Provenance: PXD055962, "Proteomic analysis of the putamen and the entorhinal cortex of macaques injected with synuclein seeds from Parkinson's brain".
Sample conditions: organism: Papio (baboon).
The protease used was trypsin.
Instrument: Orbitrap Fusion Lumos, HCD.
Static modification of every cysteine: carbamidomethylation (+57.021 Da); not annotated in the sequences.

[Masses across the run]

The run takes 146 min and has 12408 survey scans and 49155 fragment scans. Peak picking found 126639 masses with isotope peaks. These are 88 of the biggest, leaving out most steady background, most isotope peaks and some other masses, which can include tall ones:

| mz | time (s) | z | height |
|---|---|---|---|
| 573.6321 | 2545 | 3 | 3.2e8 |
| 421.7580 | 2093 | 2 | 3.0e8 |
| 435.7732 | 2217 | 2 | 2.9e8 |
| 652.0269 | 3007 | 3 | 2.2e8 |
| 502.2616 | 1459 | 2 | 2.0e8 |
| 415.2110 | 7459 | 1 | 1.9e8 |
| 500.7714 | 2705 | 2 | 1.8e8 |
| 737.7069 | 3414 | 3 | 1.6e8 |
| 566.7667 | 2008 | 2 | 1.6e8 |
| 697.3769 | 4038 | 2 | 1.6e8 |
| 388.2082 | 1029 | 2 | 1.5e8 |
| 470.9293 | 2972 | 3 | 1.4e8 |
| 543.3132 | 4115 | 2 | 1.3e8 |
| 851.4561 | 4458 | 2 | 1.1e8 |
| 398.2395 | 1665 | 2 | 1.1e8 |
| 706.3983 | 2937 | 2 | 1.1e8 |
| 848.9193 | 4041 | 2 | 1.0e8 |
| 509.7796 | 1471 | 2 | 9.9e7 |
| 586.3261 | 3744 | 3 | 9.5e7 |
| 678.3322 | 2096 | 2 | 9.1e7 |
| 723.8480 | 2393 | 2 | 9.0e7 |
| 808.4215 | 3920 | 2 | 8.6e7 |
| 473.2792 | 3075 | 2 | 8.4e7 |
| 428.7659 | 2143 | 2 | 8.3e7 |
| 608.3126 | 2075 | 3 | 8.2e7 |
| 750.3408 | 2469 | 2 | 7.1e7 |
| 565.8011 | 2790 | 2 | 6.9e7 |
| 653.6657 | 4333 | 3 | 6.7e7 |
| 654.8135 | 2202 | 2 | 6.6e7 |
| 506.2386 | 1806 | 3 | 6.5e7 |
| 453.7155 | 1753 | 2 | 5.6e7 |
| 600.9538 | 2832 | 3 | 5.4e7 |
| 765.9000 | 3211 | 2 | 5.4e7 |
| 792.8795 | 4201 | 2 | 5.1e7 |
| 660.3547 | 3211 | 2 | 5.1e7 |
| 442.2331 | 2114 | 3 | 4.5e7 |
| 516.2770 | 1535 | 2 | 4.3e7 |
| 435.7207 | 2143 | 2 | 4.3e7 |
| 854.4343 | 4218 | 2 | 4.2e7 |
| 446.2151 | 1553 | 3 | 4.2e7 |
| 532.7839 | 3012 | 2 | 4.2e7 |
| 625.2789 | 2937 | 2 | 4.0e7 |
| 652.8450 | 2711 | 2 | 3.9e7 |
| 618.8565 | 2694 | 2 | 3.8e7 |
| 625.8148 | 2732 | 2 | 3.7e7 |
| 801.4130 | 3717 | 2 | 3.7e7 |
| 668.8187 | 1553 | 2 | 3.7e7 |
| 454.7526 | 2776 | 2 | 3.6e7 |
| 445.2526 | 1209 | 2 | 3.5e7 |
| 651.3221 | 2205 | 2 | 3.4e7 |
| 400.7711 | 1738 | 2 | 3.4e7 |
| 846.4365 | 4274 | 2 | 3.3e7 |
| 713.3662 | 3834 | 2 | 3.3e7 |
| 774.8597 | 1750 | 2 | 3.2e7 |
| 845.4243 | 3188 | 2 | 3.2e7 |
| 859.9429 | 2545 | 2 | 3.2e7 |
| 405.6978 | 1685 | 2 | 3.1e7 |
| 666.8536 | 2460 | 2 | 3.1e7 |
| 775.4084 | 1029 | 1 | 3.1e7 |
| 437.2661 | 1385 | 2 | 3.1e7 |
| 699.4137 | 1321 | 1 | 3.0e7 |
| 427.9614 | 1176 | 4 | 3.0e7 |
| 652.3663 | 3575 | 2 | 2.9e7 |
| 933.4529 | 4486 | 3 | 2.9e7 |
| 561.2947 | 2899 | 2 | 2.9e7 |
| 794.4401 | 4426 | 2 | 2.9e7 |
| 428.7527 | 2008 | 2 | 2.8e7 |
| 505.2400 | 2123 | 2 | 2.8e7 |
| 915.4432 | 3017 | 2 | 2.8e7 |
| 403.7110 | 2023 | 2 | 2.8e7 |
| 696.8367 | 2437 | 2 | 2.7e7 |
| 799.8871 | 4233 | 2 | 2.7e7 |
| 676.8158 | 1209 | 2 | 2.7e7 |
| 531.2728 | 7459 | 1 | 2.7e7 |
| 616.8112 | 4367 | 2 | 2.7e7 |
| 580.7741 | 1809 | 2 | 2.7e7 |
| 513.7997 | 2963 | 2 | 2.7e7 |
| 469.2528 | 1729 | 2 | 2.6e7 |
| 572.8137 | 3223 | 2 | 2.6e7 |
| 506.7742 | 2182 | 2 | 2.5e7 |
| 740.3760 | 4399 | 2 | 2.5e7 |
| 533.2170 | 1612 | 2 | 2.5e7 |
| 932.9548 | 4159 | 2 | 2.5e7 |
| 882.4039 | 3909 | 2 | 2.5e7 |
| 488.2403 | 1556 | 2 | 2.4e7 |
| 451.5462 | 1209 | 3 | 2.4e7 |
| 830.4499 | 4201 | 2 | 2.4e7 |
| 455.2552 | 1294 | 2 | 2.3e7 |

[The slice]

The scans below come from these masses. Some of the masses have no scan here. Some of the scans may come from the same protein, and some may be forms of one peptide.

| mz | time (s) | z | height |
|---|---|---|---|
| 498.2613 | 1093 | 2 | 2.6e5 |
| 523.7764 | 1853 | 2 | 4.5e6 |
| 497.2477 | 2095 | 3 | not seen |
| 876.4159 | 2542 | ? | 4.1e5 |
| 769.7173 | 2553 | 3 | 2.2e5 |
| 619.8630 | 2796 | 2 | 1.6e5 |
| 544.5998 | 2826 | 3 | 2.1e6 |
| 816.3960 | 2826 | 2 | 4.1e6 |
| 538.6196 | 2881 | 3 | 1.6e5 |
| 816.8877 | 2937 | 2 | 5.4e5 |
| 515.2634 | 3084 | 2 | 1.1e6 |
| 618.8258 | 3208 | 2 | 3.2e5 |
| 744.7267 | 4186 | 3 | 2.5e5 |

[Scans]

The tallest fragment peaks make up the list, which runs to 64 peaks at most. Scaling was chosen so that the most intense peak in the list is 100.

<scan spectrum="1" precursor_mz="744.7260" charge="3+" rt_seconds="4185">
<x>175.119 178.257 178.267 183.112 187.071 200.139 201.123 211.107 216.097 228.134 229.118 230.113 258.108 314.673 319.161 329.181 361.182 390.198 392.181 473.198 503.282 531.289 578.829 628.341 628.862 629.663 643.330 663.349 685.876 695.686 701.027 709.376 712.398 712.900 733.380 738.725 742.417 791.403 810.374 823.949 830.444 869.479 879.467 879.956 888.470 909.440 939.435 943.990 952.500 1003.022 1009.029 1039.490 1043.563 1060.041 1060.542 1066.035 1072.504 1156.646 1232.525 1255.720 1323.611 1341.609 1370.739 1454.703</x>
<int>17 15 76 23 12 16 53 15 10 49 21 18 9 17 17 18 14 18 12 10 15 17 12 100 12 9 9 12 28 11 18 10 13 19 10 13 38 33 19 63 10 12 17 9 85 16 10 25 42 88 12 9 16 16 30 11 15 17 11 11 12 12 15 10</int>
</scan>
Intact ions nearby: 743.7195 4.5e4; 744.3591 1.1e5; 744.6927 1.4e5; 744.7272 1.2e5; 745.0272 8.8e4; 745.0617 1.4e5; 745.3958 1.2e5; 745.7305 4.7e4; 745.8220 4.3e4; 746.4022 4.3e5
Candidate: INTQEYLDVLGRPMVLAGDK
Posterior probability: 99%
Ions assigned: 200.139 (a2), 211.107 (b2-NH3), 216.097 (int. NT), 228.134 (b2), 230.113 (int. TQ), 258.108 (int. QE), 319.161 (y3), 329.181 (b3), 390.198 (y4), 473.198 (int. NTQE), 503.282 (y5), 578.829 (y11 2+), 685.876 (y13 2+), 738.725 (prec-H2O 3+), 742.417 (y14 2+), 823.949 (y15 2+), 830.444 (y8), 879.467 (y16-H2O 2+), 879.956 (y16-NH3 2+), 888.470 (y16 2+), 943.990 (y17-NH3 2+), 952.500 (y17 2+), 1003.022 (y18 2+), 1043.563 (y10), 1060.041 (y19 2+), 1060.542 (y19 2+ isotope), 1156.646 (y11), 1255.720 (y12), 1370.739 (y13)
Apparently also in the isolation window: DLYANTVLSGGTTM(+15.99)YPGIADR/3 at m/z 744.36, with 175.119 (y1), 229.118 (b2), 361.182 (y3), 392.181 (b3), 531.289 (y5), 628.341 (y6), 791.403 (y7), 1039.490 (y9), 1341.609 (y13)

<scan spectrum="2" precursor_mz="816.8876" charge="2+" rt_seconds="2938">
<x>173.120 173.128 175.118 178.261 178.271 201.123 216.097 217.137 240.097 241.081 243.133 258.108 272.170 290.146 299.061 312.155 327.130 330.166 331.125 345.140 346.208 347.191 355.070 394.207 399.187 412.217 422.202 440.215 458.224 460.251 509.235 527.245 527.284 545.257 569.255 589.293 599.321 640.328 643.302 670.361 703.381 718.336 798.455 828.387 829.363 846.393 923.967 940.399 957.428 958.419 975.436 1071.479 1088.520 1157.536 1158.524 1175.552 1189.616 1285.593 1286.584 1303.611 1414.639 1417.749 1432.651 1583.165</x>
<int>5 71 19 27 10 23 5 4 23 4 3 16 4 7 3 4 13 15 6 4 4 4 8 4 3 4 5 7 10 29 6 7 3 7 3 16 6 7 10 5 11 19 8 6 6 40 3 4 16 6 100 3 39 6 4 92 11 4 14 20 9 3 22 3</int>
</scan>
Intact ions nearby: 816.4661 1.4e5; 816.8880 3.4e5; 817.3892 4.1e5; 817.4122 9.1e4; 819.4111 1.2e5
Candidate: SIEQSIEQEEGLN(+0.98)R
Posterior probability: 99%
Ions assigned: 173.128 (a2), 175.118 (y1), 201.123 (b2), 216.097 (int. QS), 240.097 (int. EQ-H2O), 243.133 (int. IE), 258.108 (int. EQ), 290.146 (y2), 312.155 (b3-H2O), 327.130 (int. EQS-H2O), 330.166 (b3), 345.140 (int. EQS), 440.215 (b4-H2O), 458.224 (b4), 460.251 (y4), 527.245 (b5-H2O), 545.257 (b5), 589.293 (y5), 640.328 (b6-H2O), 643.302 (y11-H2O 2+), 718.336 (y6), 828.387 (y7-H2O), 829.363 (y7-NH3), 846.393 (y7), 957.428 (y8-H2O), 975.436 (y8), 1088.520 (y9), 1157.536 (y10-H2O), 1158.524 (y10-NH3), 1175.552 (y10), 1285.593 (y11-H2O), 1286.584 (y11-NH3), 1303.611 (y11), 1414.639 (y12-H2O), 1432.651 (y12)

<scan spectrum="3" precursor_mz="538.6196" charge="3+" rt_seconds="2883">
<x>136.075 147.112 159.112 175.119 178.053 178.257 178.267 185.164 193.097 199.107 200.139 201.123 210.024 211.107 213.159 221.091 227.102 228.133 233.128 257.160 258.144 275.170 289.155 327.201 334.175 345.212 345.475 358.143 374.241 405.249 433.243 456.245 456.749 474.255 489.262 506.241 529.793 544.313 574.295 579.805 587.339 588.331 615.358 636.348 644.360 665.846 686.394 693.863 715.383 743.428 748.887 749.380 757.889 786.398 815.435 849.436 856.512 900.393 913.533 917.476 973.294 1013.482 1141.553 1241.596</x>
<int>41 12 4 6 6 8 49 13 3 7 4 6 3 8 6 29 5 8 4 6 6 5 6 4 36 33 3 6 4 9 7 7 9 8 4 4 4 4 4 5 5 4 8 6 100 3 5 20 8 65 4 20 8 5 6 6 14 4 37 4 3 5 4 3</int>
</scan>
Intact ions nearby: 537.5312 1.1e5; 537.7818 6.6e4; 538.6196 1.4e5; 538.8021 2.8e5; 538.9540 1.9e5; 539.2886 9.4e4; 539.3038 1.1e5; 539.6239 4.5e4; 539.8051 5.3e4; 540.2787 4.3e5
Candidate: VQDLGHGCIFLVQK
Posterior probability: 99%
Ions assigned: 147.112 (y1), 200.139 (a2), 211.107 (b2-NH3), 228.133 (b2), 257.160 (y2-H2O), 258.144 (y2-NH3), 275.170 (y2), 374.241 (y3), 456.245 (b4), 474.255 (y8-NH3 2+), 579.805 (y10 2+), 636.348 (y11 2+), 693.863 (y12 2+), 748.887 (y13-H2O 2+), 749.380 (y13-NH3 2+), 757.889 (y13 2+)
Apparently also in the isolation window: YGLVGLEPTK/2 at m/z 538.80, with 221.091 (b2), 334.175 (b3), 345.212 (y3), 433.243 (b4), 587.339 (y5), 644.360 (y6), 743.428 (y7), 856.512 (y8), 913.533 (y9)

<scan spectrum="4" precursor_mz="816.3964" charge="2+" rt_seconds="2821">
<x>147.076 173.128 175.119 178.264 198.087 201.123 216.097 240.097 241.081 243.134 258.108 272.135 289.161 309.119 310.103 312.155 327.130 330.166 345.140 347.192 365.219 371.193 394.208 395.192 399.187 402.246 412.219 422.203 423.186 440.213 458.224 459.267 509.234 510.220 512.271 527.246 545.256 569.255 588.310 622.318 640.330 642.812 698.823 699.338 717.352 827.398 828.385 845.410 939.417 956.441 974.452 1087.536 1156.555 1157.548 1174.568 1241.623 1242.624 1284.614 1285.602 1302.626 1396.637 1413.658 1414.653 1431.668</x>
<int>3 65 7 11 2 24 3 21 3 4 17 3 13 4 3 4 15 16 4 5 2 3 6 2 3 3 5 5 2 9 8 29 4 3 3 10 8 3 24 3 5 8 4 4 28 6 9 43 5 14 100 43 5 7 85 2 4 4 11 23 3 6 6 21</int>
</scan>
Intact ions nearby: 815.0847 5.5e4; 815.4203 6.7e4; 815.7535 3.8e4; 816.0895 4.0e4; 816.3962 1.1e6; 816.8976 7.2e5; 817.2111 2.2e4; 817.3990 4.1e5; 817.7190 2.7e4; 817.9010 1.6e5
Compared with scan 2, this peptide measures about 0.98 Da lighter. The peaks in common include scan 2's b2, b3, b4, b5 and y1. Shifted by that mass: that scan's y2 to 289.161, y4 to 459.267, y5 to 588.310, y6 to 717.352, y7 to 845.410.
Candidate: SIEQSIEQEEGLNR
Posterior probability: 99%
Ions assigned: 173.128 (a2), 175.119 (y1), 198.087 (int. QS-H2O), 201.123 (b2), 216.097 (int. QS), 240.097 (int. EQ-H2O), 243.134 (int. IE), 258.108 (int. EQ), 272.135 (y2-NH3), 289.161 (y2), 312.155 (b3-H2O), 327.130 (int. EQS-H2O), 330.166 (b3), 345.140 (int. EQS), 371.193 (int. IEQ), 402.246 (y3), 440.213 (b4-H2O), 458.224 (b4), 459.267 (y4), 527.246 (b5-H2O), 545.256 (b5), 588.310 (y5), 640.330 (b6-H2O), 642.812 (y11-H2O 2+), 699.338 (y6-H2O), 717.352 (y6), 827.398 (y7-H2O), 828.385 (y7-NH3), 845.410 (y7), 956.441 (y8-H2O), 974.452 (y8), 1087.536 (y9), 1156.555 (y10-H2O), 1157.548 (y10-NH3), 1174.568 (y10), 1284.614 (y11-H2O), 1285.602 (y11-NH3), 1302.626 (y11), 1413.658 (y12-H2O), 1414.653 (y12-NH3), 1431.668 (y12)

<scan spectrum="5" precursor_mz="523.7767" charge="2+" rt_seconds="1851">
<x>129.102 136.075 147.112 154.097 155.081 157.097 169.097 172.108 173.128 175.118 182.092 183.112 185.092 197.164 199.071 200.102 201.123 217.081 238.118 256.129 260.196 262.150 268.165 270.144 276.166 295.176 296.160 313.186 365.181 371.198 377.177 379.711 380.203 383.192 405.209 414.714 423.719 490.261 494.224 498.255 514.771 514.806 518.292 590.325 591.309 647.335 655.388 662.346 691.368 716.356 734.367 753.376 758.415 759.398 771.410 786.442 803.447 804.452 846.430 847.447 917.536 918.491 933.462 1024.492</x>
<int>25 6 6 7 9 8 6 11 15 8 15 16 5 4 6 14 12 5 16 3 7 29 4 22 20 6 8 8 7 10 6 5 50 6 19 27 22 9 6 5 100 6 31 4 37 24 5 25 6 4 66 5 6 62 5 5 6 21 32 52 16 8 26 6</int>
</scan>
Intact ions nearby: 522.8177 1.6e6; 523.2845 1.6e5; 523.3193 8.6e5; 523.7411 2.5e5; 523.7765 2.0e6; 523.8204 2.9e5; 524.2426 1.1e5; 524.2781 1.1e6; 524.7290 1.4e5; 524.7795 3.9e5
Candidate: QALSEIETR
Posterior probability: 99%
Ions assigned: 172.108 (a2), 175.118 (y1), 182.092 (b2-H2O), 200.102 (b2), 276.166 (y2), 295.176 (b3-H2O), 296.160 (b3-NH3), 313.186 (b3), 383.192 (b4-NH3), 405.209 (y3), 514.771 (prec-H2O 2+), 518.292 (y4), 647.335 (y5), 716.356 (y6-H2O), 734.367 (y6), 753.376 (b7-H2O), 847.447 (y7), 918.491 (y8)

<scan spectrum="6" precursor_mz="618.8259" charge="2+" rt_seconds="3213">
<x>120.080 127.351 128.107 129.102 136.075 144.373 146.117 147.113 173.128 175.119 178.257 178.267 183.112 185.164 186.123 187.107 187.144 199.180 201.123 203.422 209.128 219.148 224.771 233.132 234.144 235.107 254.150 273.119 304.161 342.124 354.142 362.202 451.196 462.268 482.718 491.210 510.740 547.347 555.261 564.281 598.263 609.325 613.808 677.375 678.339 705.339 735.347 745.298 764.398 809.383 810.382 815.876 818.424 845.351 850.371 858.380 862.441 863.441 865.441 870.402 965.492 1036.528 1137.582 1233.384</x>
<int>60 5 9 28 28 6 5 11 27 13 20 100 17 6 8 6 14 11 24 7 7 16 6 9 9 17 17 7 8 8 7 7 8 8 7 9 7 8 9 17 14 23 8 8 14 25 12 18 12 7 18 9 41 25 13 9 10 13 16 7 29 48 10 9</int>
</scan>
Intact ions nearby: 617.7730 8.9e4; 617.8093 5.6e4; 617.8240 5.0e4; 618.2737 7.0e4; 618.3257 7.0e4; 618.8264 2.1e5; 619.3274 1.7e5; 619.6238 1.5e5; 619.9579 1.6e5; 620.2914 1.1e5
Candidate: VTAFLDDLSQK
Posterior probability: 99%
Ions assigned: 120.080 (imm F), 129.102 (y1-H2O), 147.113 (y1), 173.128 (a2), 183.112 (b2-H2O), 201.123 (b2), 254.150 (b3-H2O), 362.202 (y3), 491.210 (int. FLDD), 705.339 (y6), 818.424 (y7), 965.492 (y8), 1036.528 (y9), 1137.582 (y10)

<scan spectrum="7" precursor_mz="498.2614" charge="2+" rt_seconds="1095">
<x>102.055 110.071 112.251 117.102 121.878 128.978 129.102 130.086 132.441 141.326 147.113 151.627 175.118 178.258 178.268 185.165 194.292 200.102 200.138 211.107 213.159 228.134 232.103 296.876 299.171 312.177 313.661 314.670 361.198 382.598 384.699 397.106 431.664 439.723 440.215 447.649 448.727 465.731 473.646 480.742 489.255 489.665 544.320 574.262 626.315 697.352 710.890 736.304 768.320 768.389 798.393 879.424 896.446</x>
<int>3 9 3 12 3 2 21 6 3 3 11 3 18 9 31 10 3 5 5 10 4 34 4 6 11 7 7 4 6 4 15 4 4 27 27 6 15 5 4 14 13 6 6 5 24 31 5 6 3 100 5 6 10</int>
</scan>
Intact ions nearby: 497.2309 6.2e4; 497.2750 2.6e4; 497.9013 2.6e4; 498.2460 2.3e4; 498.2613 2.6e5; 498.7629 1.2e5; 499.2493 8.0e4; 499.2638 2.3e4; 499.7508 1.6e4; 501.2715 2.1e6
Candidate: VQAAHQWR
Posterior probability: 99%
Ions assigned: 110.071 (imm H), 175.118 (y1), 200.102 (int. QA), 200.138 (a2), 211.107 (b2-NH3), 228.134 (b2), 299.171 (b3), 313.661 (y4 2+), 361.198 (y2), 384.699 (y6 2+), 440.215 (y7-NH3 2+), 448.727 (y7 2+), 489.255 (y3), 626.315 (y4), 697.352 (y5), 768.389 (y6), 879.424 (y7-NH3), 896.446 (y7)

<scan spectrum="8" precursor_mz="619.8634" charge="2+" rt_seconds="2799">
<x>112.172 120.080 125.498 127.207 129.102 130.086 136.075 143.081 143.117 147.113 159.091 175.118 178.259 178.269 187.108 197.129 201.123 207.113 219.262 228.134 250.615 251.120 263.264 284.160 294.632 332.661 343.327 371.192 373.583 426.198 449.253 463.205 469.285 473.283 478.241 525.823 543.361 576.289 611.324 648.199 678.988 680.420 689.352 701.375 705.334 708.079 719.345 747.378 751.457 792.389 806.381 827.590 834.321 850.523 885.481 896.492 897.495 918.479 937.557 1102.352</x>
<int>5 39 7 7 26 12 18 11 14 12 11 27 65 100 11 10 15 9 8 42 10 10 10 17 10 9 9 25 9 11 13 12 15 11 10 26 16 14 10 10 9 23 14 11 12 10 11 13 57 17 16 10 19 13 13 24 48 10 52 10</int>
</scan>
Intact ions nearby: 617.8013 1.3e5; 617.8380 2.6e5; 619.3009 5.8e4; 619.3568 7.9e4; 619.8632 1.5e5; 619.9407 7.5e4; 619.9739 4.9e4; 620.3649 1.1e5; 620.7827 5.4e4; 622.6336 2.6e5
Candidate: STISVAHLLAAR
Posterior probability: 99%
Ions assigned: 175.118 (y1), 284.160 (b3-H2O), 371.192 (b4-H2O), 469.285 (y9 2+), 525.823 (y10 2+), 543.361 (y5), 680.420 (y6), 751.457 (y7), 850.523 (y8), 937.557 (y9)

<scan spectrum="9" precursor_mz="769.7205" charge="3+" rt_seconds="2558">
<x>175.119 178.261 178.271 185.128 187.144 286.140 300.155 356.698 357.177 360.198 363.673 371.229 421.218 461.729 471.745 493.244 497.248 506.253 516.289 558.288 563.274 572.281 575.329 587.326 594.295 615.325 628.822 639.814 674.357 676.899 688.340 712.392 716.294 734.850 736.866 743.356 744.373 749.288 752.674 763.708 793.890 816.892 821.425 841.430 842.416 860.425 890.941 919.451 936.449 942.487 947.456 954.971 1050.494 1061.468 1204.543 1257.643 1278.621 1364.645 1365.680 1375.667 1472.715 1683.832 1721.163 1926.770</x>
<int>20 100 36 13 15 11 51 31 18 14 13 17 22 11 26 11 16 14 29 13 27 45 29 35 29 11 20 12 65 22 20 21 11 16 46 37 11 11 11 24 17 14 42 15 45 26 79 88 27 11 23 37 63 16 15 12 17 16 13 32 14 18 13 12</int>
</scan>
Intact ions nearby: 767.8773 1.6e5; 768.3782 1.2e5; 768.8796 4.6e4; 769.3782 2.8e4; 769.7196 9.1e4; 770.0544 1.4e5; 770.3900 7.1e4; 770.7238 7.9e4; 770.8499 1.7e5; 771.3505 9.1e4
Candidate: LADVAGPPGGPPPPHSPYSGPPSR
Posterior probability: 99%
Ions assigned: 175.119 (y1), 185.128 (b2), 286.140 (int. ADV), 300.155 (b3), 357.177 (int. ADVA), 639.814 (y12 2+), 688.340 (y13 2+), 736.866 (y14 2+), 793.890 (y16 2+), 842.416 (y17 2+), 860.425 (y8), 890.941 (y18 2+), 919.451 (y19 2+), 947.456 (y9), 954.971 (y20 2+), 1278.621 (y12), 1375.667 (y13), 1472.715 (y14), 1683.832 (y17)

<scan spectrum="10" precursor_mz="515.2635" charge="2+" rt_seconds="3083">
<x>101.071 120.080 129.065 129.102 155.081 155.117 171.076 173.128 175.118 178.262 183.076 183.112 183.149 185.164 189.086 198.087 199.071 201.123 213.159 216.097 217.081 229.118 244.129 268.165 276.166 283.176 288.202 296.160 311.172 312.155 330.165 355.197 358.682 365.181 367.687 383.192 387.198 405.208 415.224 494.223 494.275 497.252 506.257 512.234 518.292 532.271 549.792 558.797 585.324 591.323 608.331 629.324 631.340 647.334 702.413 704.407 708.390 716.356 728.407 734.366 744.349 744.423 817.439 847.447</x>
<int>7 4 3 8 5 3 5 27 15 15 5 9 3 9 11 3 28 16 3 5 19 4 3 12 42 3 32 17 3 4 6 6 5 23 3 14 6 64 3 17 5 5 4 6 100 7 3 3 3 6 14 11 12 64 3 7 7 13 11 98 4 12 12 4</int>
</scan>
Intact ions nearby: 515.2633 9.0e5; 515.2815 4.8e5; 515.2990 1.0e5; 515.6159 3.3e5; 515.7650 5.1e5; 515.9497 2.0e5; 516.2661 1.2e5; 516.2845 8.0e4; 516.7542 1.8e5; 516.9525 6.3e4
Relative to scan 5, the neutral mass is about 17.03 Da lighter. Shared peaks include that scan's y1, y2, y3, y4, y5, y6 and y7. Moved by the same mass: scan 5's b2 to 183.076, b3 to 296.160.
Candidate: (-17.03)-QALSEIETR
Posterior probability: 99%
Ions assigned: 101.071 (imm Q), 155.081 (a2), 173.128 (int. LS-CO), 175.118 (y1), 183.076 (b2), 183.112 (int. LS-H2O), 189.086 (int. SE-CO), 199.071 (int. SE-H2O), 201.123 (int. LS), 217.081 (int. SE), 268.165 (a3), 276.166 (y2), 296.160 (b3), 312.155 (int. LSE-H2O), 330.165 (int. LSE), 355.197 (a4), 358.682 (y6-H2O 2+), 365.181 (b4-H2O), 367.687 (y6 2+), 383.192 (b4), 387.198 (y3-H2O), 405.208 (y3), 415.224 (y7-H2O 2+), 494.223 (b5-H2O), 506.257 (prec-H2O 2+), 512.234 (b5), 518.292 (y4), 629.324 (y5-H2O), 647.334 (y5), 716.356 (y6-H2O), 734.366 (y6), 847.447 (y7)

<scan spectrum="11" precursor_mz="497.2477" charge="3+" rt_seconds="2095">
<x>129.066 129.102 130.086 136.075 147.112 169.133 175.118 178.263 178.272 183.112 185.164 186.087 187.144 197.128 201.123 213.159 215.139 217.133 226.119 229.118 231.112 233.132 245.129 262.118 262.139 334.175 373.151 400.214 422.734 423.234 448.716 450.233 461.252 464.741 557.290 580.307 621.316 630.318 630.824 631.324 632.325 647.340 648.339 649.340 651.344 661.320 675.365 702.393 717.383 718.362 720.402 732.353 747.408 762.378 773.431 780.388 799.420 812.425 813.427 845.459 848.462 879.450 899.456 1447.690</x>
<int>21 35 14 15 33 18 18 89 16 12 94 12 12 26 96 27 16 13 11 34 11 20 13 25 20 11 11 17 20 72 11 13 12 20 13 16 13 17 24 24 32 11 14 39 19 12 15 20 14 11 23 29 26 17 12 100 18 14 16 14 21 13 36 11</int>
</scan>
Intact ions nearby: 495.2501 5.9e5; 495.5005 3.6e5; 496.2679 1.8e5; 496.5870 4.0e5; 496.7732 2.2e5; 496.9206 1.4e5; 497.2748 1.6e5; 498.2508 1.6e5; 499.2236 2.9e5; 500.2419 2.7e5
Candidate: no confident match

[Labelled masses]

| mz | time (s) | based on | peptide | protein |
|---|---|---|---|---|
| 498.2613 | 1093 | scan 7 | VQAAHQWR | CACNA2D1 |
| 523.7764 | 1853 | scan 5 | QALSEIETR | STX1A |
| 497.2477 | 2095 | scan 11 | unknown | - |
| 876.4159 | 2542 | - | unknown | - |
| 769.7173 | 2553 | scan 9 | LADVAGPPGGPPPPHSPYSGPPSR | SRCIN1 |
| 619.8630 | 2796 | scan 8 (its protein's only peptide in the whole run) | STISVAHLLAAR | FAM98A (rests on one peptide) |
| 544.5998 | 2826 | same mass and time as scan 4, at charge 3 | SIEQSIEQEEGLNR | STX1A |
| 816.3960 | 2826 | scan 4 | SIEQSIEQEEGLNR | STX1A |
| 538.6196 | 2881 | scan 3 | VQDLGHGCIFLVQK | Talin 2 (A0A096NM98) |
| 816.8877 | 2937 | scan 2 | SIEQSIEQEEGLN(+0.98)R | STX1A |
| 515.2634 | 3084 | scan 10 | (-17.03)-QALSEIETR | STX1A |
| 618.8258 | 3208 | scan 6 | VTAFLDDLSQK | NLN |
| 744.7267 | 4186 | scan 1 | INTQEYLDVLGRPMVLAGDK | CACNA2D1 |

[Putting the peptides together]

- Scans 1 and 7: 2 peptides of Calcium voltage-gated channel auxiliary subunit alpha2delta 1 (CACNA2D1, A0A096NS34, Papio anubis). These scans cover residues 107-114 and 404-423 of its 1074 residues.
- Scans 2, 4, 5 and 10: 2 peptides of Syntaxin-1A (STX1A, A0A096MXE1, Papio anubis). These scans cover residues 95-108 and 190-198 of its 288 residues.